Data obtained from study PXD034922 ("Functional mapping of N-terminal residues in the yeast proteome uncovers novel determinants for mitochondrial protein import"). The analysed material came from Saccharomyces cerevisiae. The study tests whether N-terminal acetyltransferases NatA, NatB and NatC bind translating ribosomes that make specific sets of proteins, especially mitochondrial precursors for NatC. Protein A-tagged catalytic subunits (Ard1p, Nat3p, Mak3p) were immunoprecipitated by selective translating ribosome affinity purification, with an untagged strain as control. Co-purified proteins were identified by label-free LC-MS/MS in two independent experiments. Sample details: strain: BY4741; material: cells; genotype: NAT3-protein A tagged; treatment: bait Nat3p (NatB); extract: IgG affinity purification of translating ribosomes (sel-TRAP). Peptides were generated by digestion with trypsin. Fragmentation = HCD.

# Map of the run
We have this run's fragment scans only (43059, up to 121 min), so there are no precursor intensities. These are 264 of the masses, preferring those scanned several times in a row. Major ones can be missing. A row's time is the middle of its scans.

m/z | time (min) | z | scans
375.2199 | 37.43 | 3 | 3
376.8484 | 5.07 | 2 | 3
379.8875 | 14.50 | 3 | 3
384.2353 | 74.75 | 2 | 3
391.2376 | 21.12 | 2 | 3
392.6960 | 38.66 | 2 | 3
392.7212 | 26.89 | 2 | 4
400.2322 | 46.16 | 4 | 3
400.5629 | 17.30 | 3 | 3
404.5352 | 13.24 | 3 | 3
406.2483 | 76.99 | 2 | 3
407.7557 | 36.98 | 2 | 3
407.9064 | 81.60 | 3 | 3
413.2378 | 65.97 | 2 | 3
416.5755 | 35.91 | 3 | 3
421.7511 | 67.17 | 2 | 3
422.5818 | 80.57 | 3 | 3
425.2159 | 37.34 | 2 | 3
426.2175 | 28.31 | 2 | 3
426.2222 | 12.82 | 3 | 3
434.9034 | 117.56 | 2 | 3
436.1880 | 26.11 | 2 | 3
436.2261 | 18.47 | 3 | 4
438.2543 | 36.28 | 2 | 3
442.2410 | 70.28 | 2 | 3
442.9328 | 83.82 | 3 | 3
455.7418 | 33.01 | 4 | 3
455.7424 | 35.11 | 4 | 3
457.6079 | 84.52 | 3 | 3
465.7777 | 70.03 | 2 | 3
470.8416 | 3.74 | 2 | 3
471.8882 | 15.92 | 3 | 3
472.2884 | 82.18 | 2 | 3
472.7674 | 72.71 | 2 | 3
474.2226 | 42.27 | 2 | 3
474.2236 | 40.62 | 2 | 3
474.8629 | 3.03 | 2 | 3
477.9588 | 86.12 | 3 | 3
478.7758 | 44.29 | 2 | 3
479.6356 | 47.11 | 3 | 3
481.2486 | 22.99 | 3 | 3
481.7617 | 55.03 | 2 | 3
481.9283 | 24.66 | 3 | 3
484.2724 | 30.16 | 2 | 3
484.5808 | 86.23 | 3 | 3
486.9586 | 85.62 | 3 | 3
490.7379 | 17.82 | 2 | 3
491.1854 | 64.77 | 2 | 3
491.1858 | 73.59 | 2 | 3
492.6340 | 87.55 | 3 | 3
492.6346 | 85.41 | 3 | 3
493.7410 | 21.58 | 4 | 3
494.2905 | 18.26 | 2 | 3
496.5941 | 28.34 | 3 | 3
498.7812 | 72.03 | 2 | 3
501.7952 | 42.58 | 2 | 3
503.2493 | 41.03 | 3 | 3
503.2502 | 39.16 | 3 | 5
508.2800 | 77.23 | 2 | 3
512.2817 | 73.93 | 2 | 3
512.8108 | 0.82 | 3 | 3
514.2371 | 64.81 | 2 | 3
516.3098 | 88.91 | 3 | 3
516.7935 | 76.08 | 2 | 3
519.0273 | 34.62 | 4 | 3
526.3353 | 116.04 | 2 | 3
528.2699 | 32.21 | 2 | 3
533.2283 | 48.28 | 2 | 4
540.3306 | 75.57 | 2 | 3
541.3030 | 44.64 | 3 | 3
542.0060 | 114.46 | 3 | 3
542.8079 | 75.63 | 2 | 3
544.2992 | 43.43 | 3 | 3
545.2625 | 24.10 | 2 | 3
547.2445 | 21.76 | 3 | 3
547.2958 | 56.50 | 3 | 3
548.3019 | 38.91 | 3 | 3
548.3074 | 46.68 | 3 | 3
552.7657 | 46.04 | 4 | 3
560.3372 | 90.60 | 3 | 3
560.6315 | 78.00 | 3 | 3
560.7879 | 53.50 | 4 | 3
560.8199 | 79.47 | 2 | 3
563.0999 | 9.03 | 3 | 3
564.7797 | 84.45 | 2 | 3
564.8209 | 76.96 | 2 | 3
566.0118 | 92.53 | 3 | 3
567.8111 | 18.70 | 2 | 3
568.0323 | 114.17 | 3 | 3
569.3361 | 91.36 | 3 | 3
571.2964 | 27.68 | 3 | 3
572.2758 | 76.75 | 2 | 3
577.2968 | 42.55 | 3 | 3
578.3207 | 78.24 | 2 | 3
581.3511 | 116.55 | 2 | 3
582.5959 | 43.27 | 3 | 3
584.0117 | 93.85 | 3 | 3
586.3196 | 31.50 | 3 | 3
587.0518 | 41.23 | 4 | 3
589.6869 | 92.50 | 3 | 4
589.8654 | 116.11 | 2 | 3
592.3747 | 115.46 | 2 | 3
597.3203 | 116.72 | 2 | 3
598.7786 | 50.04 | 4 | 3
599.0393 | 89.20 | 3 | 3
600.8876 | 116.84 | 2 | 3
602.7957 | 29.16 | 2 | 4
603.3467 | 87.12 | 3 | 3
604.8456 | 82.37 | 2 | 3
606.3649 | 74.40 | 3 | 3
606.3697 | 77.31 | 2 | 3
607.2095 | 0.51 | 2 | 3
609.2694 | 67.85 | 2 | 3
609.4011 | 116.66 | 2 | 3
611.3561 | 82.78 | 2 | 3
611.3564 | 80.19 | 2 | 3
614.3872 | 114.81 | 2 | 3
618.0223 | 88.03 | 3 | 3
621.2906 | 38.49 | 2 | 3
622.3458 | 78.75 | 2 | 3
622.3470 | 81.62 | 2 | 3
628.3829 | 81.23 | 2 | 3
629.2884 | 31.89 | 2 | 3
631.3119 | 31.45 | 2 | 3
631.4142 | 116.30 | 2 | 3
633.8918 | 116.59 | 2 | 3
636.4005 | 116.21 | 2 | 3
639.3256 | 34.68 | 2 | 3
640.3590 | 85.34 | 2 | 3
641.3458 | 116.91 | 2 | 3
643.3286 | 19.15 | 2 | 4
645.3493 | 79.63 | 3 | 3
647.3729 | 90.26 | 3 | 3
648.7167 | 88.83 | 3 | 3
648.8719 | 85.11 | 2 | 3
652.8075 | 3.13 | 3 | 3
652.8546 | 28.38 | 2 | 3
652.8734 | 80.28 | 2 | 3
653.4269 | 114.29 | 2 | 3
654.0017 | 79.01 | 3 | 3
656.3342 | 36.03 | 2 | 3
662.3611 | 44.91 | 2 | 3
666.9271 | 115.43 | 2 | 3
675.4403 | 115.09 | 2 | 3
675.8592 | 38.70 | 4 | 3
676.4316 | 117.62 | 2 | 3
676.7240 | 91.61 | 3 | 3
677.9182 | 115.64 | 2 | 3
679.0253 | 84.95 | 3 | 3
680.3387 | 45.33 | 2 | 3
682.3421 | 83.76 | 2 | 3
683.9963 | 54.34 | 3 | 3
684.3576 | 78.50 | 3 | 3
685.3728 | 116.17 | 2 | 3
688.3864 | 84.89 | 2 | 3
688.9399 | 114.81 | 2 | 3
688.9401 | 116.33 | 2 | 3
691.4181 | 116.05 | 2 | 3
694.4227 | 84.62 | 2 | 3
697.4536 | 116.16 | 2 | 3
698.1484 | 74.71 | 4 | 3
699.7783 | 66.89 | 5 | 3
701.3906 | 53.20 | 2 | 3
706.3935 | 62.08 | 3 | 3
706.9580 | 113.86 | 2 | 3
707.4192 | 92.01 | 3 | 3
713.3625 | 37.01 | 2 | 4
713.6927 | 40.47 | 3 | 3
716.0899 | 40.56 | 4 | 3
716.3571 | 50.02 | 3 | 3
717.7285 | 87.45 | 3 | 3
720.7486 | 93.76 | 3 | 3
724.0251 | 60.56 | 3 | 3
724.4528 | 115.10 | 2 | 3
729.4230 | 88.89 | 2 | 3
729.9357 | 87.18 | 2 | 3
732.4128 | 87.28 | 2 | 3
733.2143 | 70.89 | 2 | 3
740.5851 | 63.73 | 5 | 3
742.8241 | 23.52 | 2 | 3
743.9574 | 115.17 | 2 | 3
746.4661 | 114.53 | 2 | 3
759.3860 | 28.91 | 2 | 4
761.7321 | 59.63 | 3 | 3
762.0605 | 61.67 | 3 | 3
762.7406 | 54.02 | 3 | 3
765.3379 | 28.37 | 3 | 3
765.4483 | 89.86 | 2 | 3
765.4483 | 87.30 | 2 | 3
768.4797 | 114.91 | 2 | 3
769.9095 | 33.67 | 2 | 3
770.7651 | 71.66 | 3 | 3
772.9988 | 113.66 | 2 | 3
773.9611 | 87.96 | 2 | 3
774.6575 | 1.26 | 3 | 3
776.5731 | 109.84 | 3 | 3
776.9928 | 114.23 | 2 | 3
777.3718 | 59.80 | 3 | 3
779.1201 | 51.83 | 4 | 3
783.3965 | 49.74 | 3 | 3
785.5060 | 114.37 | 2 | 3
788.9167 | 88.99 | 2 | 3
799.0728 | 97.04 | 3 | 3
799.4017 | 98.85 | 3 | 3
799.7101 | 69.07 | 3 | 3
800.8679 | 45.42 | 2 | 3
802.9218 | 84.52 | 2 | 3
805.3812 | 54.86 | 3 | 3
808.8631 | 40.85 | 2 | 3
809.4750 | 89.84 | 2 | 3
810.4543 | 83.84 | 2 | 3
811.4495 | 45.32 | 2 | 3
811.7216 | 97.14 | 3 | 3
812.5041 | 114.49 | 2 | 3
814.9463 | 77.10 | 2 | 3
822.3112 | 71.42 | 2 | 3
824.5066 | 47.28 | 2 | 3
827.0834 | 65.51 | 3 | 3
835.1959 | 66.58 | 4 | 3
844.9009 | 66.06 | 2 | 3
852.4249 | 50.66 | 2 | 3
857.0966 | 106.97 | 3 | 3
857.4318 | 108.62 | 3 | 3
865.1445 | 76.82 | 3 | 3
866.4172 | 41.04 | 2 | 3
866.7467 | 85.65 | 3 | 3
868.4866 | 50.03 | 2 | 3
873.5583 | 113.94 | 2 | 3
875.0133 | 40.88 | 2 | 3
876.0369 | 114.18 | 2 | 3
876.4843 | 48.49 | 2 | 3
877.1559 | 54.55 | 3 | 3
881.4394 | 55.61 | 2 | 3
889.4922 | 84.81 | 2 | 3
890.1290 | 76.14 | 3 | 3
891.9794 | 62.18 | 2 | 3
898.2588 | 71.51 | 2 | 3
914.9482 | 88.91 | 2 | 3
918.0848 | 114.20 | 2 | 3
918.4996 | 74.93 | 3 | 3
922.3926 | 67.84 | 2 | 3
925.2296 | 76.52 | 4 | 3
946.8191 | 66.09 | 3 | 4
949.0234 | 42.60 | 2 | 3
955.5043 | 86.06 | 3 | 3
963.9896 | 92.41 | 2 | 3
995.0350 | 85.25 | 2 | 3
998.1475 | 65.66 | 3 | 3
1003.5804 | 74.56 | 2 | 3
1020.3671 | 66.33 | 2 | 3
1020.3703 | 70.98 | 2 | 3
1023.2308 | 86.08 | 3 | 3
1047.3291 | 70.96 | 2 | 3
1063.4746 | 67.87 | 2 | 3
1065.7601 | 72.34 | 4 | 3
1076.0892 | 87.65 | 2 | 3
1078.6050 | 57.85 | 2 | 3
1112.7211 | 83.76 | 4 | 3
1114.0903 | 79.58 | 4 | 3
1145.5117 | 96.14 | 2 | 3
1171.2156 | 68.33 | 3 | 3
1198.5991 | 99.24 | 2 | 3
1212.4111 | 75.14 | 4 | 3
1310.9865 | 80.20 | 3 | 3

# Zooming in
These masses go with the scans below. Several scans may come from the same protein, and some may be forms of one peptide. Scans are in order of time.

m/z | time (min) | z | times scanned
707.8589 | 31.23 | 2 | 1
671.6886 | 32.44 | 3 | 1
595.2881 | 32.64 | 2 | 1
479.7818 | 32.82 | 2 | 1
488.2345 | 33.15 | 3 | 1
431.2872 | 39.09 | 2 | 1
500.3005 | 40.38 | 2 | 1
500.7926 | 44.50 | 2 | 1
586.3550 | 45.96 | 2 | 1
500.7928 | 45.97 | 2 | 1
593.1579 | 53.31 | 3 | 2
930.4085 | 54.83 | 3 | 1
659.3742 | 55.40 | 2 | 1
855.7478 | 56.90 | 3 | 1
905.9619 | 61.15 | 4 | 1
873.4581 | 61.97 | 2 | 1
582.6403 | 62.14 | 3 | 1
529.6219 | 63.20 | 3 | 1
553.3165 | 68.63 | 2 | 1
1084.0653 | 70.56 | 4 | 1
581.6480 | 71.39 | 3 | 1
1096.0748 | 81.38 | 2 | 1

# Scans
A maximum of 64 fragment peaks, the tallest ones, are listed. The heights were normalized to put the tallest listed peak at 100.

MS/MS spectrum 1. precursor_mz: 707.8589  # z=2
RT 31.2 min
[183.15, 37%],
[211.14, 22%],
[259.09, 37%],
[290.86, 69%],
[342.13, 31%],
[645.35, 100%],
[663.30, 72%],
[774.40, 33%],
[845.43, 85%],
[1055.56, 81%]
Match: EETPLAEPTNVSK
Probability correct: 0.90
Peak identities: 645.35 (y6), 845.43 (y8), 1055.56 (y10), 259.09 (b2), 183.15 (int(PL-CO)), 774.40 (y7), 342.13 (b3-H2O), 211.14 (int(PL))

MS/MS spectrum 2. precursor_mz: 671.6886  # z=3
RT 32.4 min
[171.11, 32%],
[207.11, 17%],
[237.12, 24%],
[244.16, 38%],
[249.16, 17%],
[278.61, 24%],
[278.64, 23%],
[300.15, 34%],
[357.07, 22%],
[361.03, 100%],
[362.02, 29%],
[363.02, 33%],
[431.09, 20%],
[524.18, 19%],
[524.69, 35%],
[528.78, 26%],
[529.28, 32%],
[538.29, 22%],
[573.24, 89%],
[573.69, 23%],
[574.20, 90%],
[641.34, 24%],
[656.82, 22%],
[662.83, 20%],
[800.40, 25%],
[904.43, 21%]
Match: IGELSALTEQSNKPYHPK with an M+1 precursor
Probability correct: 0.90
Peak identities: 244.16 (y2), 300.15 (b3), 171.11 (b2), 800.40 (y14(2+)), 641.34 (y5)

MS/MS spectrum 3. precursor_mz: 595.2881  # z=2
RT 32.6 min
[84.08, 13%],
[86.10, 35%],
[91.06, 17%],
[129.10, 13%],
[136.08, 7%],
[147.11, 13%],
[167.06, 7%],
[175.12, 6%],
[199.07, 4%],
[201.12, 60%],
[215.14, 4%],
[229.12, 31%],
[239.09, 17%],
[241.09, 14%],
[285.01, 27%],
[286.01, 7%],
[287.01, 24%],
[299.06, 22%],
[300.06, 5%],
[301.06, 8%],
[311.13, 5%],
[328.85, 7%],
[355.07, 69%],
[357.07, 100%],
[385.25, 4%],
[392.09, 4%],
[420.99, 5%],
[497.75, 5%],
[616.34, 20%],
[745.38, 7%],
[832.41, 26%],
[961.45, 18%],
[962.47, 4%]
Match: DLESEGSSPIR
Probability correct: 0.99
Peak identities: 201.12 (a2), 86.10 (Imm-L/I), 229.12 (b2), 832.41 (y8), 616.34 (y6), 961.45 (y9), 745.38 (y7), 175.12 (y1), 385.25 (y3)

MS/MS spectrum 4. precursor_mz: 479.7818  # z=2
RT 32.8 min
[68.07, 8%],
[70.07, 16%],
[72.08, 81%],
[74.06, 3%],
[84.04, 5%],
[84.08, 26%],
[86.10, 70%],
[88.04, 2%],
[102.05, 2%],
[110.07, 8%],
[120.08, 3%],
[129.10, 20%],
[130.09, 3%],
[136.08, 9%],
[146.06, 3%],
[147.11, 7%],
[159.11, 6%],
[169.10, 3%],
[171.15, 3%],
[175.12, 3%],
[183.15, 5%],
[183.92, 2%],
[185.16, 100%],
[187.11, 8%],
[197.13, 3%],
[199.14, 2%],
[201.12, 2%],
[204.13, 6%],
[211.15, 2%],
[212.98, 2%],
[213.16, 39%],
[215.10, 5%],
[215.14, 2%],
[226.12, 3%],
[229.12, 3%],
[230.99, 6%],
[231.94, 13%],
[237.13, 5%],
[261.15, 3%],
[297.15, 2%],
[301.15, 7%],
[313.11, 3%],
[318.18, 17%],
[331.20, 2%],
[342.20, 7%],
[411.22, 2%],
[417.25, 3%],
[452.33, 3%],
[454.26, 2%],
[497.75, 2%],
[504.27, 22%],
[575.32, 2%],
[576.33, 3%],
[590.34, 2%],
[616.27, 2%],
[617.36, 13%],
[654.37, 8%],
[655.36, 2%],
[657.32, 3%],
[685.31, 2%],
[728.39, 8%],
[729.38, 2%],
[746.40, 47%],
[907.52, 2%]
Match: LVEISVNGK
Probability correct: 0.99
Peak identities: 185.16 (a2), 72.08 (Imm-V), 86.10 (Imm-L/I), 746.40 (y7), 213.16 (b2), 84.08 (Imm-K-NH3), 504.27 (y5), 129.10 (y1-H2O), 318.18 (y3), 617.36 (y6), 187.11 (y2-NH3), 728.39 (y7-H2O), 301.15 (y3-NH3), 342.20 (b3), 147.11 (y1), 204.13 (y2), 84.04 (Imm-E-H2O), 130.09 (y1-NH3), 417.25 (y4), 229.12 (int(VE)), 201.12 (int(IS)), 102.05 (Imm-E)

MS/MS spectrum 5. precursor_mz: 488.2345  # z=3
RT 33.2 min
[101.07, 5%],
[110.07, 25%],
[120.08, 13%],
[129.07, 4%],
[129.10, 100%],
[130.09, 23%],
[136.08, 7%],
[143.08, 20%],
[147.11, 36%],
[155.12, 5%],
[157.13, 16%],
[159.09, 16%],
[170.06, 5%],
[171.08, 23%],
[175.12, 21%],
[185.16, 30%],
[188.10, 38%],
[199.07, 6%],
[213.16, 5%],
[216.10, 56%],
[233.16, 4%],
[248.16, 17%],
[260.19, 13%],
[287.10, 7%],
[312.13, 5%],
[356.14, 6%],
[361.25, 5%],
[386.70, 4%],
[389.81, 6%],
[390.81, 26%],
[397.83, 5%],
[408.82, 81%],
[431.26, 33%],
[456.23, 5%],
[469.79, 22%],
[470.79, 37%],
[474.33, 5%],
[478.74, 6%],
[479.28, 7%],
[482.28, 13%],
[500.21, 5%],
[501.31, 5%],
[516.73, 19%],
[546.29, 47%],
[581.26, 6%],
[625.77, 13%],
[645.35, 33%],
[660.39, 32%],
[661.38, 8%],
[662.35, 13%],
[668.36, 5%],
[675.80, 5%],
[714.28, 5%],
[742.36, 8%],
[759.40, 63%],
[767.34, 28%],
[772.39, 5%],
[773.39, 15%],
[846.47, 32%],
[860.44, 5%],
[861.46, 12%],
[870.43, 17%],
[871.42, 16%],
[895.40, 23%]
Match: IVSMHQWNYER
Probability correct: 0.99
Peak identities: 185.16 (a2), 767.34 (y5), 110.07 (Imm-H), 895.40 (y6), 175.12 (y1), 516.73 (y7(2+)), 159.09 (Imm-W), 625.77 (y9(2+)), 136.08 (Imm-Y), 581.26 (y4), 101.07 (Imm-Q), 213.16 (b2)

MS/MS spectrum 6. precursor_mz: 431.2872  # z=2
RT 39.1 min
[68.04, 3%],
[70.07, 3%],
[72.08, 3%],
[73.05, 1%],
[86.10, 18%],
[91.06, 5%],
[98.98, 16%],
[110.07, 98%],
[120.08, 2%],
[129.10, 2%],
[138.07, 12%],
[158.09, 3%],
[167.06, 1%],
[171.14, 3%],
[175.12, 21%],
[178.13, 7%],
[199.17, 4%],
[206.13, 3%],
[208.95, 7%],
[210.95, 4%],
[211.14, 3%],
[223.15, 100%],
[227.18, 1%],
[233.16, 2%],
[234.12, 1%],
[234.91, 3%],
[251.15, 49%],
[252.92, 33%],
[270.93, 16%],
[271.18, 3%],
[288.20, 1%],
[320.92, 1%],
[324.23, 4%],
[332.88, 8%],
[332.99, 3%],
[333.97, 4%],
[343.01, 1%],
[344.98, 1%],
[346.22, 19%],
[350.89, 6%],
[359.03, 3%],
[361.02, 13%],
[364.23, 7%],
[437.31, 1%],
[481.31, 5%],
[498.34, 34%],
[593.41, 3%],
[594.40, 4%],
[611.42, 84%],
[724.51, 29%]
Match: HILPLLR
Probability correct: 0.99
Peak identities: 223.15 (a2), 110.07 (Imm-H), 611.42 (y5), 251.15 (b2), 498.34 (y4), 724.51 (y6), 175.12 (y1), 346.22 (b3-H2O), 86.10 (Imm-L/I), 364.23 (b3), 481.31 (y4-NH3), 324.23 (int(ILP)), 594.40 (y5-NH3), 70.07 (Imm-P), 271.18 (y2-NH3), 211.14 (int(LP)), 158.09 (y1-NH3), 437.31 (int(ILPL)), 288.20 (y2), 227.18 (int(IL))

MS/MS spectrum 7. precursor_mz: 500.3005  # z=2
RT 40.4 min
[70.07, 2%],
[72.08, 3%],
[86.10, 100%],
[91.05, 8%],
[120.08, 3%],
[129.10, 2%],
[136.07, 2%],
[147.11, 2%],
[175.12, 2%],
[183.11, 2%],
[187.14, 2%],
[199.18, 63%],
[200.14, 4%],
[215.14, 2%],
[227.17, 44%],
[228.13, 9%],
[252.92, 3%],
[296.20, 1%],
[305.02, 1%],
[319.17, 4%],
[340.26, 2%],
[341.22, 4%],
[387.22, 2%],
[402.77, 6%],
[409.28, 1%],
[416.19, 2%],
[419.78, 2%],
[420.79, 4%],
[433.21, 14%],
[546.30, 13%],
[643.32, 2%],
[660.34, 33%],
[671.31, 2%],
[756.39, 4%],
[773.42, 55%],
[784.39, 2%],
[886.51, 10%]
Match: ILLNINGSR
Probability correct: 0.99
Peak identities: 86.10 (Imm-L/I), 199.18 (a2), 773.42 (y7), 227.17 (b2), 660.34 (y6), 433.21 (y4), 546.30 (y5), 886.51 (y8), 228.13 (int(LN)), 341.22 (int(LLN)), 319.17 (y3), 756.39 (y7-NH3), 200.14 (int(LN-CO)), 175.12 (y1), 643.32 (y6-NH3), 416.19 (y4-NH3), 340.26 (b3), 387.22 (y7(2+))

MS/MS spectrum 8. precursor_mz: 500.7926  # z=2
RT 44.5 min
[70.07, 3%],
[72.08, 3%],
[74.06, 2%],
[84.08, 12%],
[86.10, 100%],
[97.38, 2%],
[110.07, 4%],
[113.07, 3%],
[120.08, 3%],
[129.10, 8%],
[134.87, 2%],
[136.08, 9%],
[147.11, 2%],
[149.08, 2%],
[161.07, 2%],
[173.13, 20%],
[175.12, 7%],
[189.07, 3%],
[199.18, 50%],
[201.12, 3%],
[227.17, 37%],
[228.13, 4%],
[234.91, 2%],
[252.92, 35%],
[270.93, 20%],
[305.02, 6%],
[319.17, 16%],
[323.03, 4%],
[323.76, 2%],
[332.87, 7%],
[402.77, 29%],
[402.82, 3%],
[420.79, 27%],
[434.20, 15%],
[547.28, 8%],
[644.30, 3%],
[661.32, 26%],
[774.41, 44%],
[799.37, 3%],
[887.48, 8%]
Relative to scan 7, this peptide measures about 0.98 Da heavier. The peaks in common include scan 7's b2, y1 and y3. Shifted by that mass: scan 7's y4 to 434.20, y5 to 547.28, y6 to 661.32, y7 to 774.41, y8 to 887.48.
Match: ILLNIN[+0.9840]GSR
Probability correct: 0.99
Peak identities: 86.10 (Imm-L/I), 199.18 (a2), 774.41 (y7), 227.17 (b2), 661.32 (y6), 319.17 (y3), 434.20 (y4), 547.28 (y5), 887.48 (y8), 175.12 (y1), 228.13 (int(LN)), 644.30 (y6-NH3)

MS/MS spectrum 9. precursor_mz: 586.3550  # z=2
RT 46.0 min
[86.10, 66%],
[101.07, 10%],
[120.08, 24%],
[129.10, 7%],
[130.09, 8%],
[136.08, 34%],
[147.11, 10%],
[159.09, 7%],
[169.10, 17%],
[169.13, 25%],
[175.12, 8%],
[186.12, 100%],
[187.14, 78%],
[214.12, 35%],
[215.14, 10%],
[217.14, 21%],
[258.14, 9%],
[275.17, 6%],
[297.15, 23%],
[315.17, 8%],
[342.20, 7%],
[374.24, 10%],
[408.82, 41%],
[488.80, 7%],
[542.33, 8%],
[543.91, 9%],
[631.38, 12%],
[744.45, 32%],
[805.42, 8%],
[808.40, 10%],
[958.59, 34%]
Match: NVTIISGIVQK
Probability correct: 0.99
Peak identities: 186.12 (a2), 187.14 (int(TI-CO)), 86.10 (Imm-L/I), 214.12 (b2), 958.59 (y9), 744.45 (y7), 297.15 (b3-H2O), 631.38 (y6), 147.11 (y1), 215.14 (int(TI)), 374.24 (y3), 101.07 (Imm-Q), 258.14 (y2-NH3), 130.09 (y1-NH3), 315.17 (b3), 129.10 (y1-H2O), 275.17 (y2)

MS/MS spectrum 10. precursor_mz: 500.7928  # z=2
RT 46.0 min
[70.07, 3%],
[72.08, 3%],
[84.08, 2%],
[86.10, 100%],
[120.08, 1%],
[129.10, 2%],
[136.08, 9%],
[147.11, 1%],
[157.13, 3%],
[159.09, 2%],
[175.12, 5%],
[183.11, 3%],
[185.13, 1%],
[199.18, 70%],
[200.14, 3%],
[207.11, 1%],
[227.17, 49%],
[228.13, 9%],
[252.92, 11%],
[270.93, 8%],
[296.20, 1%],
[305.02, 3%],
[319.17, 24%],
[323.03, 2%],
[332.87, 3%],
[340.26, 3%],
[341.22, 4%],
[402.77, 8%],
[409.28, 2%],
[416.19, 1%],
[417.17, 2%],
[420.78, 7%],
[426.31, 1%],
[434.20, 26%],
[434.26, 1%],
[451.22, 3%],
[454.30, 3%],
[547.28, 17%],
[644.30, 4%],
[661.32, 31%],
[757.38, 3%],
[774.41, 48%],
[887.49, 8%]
The same precursor as scan 8. The peaks in common include scan 8's b2, y1, y3, y4, y5, y6, y7 and y8.
Match: ILLNIN[+0.9840]GSR
Probability correct: 0.99
Peak identities: 86.10 (Imm-L/I), 199.18 (a2), 227.17 (b2), 774.41 (y7), 661.32 (y6), 434.20 (y4), 319.17 (y3), 547.28 (y5), 228.13 (int(LN)), 887.49 (y8), 175.12 (y1), 341.22 (int(LLN)), 644.30 (y6-NH3), 757.38 (y7-NH3), 200.14 (int(LN-CO)), 454.30 (b4), 340.26 (b3), 417.17 (y4-NH3), 416.19 (y4-H2O), 426.31 (a4)

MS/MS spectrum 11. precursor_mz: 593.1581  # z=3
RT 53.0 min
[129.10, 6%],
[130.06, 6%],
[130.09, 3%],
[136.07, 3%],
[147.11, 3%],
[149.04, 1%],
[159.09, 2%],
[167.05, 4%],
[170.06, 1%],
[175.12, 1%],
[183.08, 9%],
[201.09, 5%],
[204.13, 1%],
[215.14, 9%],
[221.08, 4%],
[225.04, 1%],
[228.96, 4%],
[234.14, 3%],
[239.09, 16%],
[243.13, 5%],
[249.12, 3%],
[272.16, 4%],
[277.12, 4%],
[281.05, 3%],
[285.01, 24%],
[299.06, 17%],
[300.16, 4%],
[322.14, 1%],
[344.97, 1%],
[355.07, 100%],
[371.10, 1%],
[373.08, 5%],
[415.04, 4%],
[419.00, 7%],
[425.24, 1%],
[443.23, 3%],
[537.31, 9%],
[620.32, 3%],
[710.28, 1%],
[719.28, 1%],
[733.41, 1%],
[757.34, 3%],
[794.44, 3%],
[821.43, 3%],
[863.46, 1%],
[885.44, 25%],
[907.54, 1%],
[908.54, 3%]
Match: no reliable match

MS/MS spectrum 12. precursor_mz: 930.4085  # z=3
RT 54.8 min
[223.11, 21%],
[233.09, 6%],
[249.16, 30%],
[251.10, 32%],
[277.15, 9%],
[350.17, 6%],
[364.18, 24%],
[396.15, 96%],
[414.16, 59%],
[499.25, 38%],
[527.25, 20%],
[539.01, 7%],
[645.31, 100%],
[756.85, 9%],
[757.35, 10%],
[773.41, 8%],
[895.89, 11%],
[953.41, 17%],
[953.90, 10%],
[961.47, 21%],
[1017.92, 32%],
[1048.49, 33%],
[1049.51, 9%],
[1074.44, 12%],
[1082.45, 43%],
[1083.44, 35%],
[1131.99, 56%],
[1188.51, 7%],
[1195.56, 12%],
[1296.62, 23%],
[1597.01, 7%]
Match: YSYIVEEDYDSETFSGMKPQMNR
Probability correct: 0.99
Peak identities: 645.31 (y5), 396.15 (b3-H2O), 414.16 (b3), 1131.99 (y19(2+)), 1082.45 (y18(2+)), 499.25 (a4), 1048.49 (y9), 1017.92 (y17(2+)), 251.10 (b2), 249.16 (int(YI-CO)), 364.18 (int(SYI)), 1296.62 (y11), 961.47 (y8), 223.11 (a2), 527.25 (b4), 953.41 (y16(2+)), 1195.56 (y10), 895.89 (y15(2+)), 757.35 (y13(2+) 13C), 277.15 (int(YI)), 756.85 (y13(2+)), 773.41 (y6), 1188.51 (y20(2+)), 233.09 (b2-H2O)

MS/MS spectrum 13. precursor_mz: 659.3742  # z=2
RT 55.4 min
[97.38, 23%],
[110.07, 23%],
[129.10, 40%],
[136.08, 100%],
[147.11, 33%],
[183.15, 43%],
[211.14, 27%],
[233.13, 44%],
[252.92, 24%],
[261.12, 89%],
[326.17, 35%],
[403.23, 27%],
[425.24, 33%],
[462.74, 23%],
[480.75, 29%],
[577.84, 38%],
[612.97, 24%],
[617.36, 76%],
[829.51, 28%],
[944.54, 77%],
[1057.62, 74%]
Match: YPLDVITLQQK
Probability correct: 0.99
Peak identities: 136.08 (Imm-Y), 261.12 (b2), 944.54 (y8), 617.36 (y5), 1057.62 (y9), 233.13 (a2), 183.15 (int(PL-CO)), 129.10 (y1-H2O), 577.84 (y10(2+)), 326.17 (int(PLD)), 147.11 (y1), 425.24 (int(PLDV)), 829.51 (y7), 403.23 (y3), 211.14 (int(PL))

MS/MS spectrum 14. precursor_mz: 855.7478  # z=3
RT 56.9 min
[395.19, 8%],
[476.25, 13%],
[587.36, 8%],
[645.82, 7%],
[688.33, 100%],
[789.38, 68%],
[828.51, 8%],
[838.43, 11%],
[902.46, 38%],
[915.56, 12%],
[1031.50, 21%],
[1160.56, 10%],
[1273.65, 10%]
Match: KTMILQIDNESMEELTPDEATR with an M+1 precursor
Probability correct: 0.90
Peak identities: 688.33 (y6), 789.38 (y7), 902.46 (y8), 1031.50 (y9), 476.25 (y4), 1160.56 (y10), 1273.65 (b11), 587.36 (b5), 395.19 (y7(2+)), 828.51 (b7)

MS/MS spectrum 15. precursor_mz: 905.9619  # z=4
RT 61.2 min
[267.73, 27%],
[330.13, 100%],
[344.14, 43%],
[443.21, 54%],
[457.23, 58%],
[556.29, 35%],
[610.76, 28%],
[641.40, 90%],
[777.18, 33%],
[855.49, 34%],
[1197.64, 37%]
Match: VDDLIPLASRPQEEASATNNNSVNEVVDPAVLNK with an M+2 precursor
Probability correct: 0.45
Competing matches: VDDLIPLASRPQEEASATNNN[+0.9840]SVNEVVDPAVLNK with an M+1 precursor (0.05); VDDLIPLASRPQEEASATNN[+0.9840]NSVNEVVDPAVLNK with an M+1 precursor (0.05); VDDLIPLASRPQEEASATN[+0.9840]NNSVNEVVDPAVLNK with an M+1 precursor (0.05); something unlisted (0.40)
Peak identities (best match): 330.13 (b3), 641.40 (y6), 457.23 (int(DDLI)), 443.21 (b4), 344.14 (int(DDL)), 1197.64 (y11), 556.29 (b5), 855.49 (y8)

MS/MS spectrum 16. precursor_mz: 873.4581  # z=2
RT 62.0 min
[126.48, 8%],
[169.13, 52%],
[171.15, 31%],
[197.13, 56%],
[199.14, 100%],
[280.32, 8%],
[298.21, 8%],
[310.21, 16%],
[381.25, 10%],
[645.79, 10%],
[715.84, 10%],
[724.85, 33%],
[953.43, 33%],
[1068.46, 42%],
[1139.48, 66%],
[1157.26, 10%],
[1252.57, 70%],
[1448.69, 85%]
Match: VVVPVLADSFEQEASR
Probability correct: 0.90
Peak identities: 199.14 (b2), 1448.69 (y13), 1252.57 (y11), 1139.48 (y10), 197.13 (int(VP)), 169.13 (int(VP-CO)), 1068.46 (y9), 953.43 (y8), 724.85 (y13(2+)), 171.15 (a2), 310.21 (int(PVL)), 715.84 (y13-H2O(2+)), 381.25 (int(PVLA)), 298.21 (b3)

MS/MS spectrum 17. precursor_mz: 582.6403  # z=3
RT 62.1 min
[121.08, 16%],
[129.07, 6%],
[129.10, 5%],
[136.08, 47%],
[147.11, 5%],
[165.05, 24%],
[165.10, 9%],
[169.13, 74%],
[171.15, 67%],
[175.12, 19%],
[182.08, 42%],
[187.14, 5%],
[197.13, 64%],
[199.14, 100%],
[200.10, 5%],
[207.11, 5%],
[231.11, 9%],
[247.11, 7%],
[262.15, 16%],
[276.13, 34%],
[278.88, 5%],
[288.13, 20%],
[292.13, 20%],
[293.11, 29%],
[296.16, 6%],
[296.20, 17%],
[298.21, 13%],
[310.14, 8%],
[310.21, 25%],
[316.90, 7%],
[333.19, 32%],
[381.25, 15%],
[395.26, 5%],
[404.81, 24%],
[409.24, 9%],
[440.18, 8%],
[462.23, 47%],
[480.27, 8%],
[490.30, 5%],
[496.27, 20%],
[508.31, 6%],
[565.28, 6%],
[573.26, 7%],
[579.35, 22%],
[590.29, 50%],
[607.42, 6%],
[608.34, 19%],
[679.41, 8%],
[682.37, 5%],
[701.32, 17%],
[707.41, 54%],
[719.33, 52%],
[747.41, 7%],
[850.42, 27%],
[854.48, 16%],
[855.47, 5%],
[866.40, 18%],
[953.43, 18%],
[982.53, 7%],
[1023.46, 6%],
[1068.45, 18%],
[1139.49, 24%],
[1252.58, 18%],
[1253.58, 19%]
The same neutral mass as scan 16, at another charge and at about the same time. Recurring here: scan 16's b2, b3, y8, y9, y10 and y11.
Match: VVVPVLADSFEQEASR
Probability correct: 0.99
Peak identities: 199.14 (b2), 171.15 (a2), 719.33 (y6), 590.29 (y5), 462.23 (y4), 333.19 (y3), 310.21 (int(PVL)), 1139.49 (y10), 496.27 (int(PVLAD)), 1253.58 (y11 13C), 175.12 (y1), 866.40 (y7), 1068.45 (y9), 953.43 (y8), 1252.58 (y11), 296.20 (int(VVP)), 701.32 (y6-H2O), 262.15 (y2), 381.25 (int(PVLA)), 298.21 (b3), 573.26 (y5-NH3), 607.42 (b6), 395.26 (b4)

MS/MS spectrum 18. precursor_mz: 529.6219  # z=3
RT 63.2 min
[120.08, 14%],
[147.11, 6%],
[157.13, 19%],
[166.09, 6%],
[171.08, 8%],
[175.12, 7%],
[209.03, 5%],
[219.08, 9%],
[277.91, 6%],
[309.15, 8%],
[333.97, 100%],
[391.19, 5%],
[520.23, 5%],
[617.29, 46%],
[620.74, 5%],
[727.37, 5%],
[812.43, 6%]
Match: IFNNAIALLPETDR
Probability correct: 0.90
Peak identities: 617.29 (y5), 120.08 (Imm-F), 309.15 (y5(2+)), 175.12 (y1), 391.19 (y3), 520.23 (y4), 727.37 (b7-NH3)

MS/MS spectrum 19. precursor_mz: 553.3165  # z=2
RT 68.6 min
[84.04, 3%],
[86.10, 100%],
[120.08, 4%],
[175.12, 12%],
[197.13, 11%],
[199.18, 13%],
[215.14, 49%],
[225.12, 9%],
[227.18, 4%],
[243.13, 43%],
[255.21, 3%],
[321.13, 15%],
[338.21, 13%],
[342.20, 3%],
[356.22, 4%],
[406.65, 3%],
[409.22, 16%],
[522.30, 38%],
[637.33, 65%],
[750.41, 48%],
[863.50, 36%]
Match: ELLLDISFR
Probability correct: 0.99
Peak identities: 86.10 (Imm-L/I), 637.33 (y5), 215.14 (a2), 750.41 (y6), 243.13 (b2), 522.30 (y4), 863.50 (y7), 409.22 (y3), 199.18 (int(LL-CO)), 338.21 (b3-H2O), 175.12 (y1), 225.12 (b2-H2O), 227.18 (int(LL)), 120.08 (Imm-F), 356.22 (b3), 342.20 (int(LLD)), 84.04 (Imm-E-H2O)

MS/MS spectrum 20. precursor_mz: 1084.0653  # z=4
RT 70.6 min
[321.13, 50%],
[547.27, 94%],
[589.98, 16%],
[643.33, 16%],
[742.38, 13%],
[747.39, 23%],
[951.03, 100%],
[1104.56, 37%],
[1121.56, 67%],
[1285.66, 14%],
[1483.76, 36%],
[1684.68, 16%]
Match: EVAHNVQELTPQVEAVTPLINEPEPLPTPEAQISIPESSK with an M+2 precursor
Probability correct: 0.60
Competing matches: something unlisted (0.40)
Peak identities: 547.27 (y5), 1121.56 (b10), 1483.76 (y14), 747.39 (y7), 643.33 (y12(2+)), 1285.66 (y12), 742.38 (y14(2+))

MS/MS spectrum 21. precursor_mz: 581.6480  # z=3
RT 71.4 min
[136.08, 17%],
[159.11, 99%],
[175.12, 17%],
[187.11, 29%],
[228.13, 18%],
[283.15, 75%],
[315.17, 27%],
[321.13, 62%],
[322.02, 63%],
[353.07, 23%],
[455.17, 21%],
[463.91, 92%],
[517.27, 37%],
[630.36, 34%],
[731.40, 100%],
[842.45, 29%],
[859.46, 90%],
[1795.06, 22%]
Match: SVQVEDIIQTINEVR
Probability correct: 0.99
Peak identities: 731.40 (y6), 159.11 (a2), 859.46 (y7), 517.27 (y4), 630.36 (y5), 187.11 (b2), 315.17 (b3), 228.13 (int(VQ)), 175.12 (y1)

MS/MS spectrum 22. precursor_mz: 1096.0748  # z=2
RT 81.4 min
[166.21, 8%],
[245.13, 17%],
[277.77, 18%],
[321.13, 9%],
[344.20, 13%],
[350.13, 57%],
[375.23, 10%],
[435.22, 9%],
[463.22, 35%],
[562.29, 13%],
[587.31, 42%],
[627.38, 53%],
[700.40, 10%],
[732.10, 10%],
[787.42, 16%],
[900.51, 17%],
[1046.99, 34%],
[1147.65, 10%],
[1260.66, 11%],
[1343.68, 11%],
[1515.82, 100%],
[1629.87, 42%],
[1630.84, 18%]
Match: ADYLVNPSANFVLSLPDLSR
Probability correct: 0.90
Peak identities: 1515.82 (y14), 350.13 (b3), 1629.87 (y15), 587.31 (y5), 463.22 (b4), 900.51 (y8), 245.13 (y2-NH3), 787.42 (y7), 562.29 (b5), 375.23 (y3), 700.40 (y6), 435.22 (a4)

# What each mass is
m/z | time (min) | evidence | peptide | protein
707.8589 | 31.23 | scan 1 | EETPLAEPTNVSK | CRP1
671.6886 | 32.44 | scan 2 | IGELSALTEQSNKPYHPK with an M+1 precursor | DSF2
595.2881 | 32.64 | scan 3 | DLESEGSSPIR | DSF2
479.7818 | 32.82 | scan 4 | LVEISVNGK | MTR4
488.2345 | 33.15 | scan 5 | IVSMHQWNYER | RSE1
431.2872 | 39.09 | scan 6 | HILPLLR | MTR4
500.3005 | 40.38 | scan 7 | ILLNINGSR | SMX2
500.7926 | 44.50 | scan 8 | ILLNIN[+0.9840]GSR | SMX2
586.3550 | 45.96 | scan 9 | NVTIISGIVQK | RSE1
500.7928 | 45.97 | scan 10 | ILLNIN[+0.9840]GSR | SMX2
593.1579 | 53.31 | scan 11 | no label | -
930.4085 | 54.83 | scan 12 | YSYIVEEDYDSETFSGMKPQMNR | DSF2
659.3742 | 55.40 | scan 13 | YPLDVITLQQK | RSE1
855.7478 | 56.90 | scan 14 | KTMILQIDNESMEELTPDEATR with an M+1 precursor | RSE1
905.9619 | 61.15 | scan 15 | VDDLIPLASRPQEEASATNNNSVNEVVDPAVLNK with an M+2 precursor (only a guess) | RNA15, if the peptide is right
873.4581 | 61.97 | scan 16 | VVVPVLADSFEQEASR | MTR4
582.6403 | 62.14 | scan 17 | VVVPVLADSFEQEASR | MTR4
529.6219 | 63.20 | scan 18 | IFNNAIALLPETDR | MTR4
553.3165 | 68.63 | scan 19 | ELLLDISFR | UTP8
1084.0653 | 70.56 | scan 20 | EVAHNVQELTPQVEAVTPLINEPEPLPTPEAQISIPESSK with an M+2 precursor (uncertain) | CRP1, if the peptide is right
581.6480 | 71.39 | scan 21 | SVQVEDIIQTINEVR | RSE1
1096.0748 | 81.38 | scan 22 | ADYLVNPSANFVLSLPDLSR | RSE1

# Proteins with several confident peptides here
- Scans 2, 3 and 12: 3 peptides of Protein DSF2 (DSF2, P38213). These scans cover residues 164-186, 388-398 and 480-497 of its 736 residues.
- Scans 4, 6, 16, 17 and 18: 4 peptides of ATP-dependent RNA helicase DOB1 (MTR4, P47047). These scans cover residues 76-91, 443-456, 463-469 and 679-687 of its 1073 residues.
- Scans 5, 9, 13, 14, 21 and 22: 6 peptides of Pre-mRNA-splicing factor RSE1 (RSE1, Q04693). These scans cover residues 284-303, 362-372, 557-578, 1074-1084, 1166-1176 and 1343-1357 of its 1361 residues.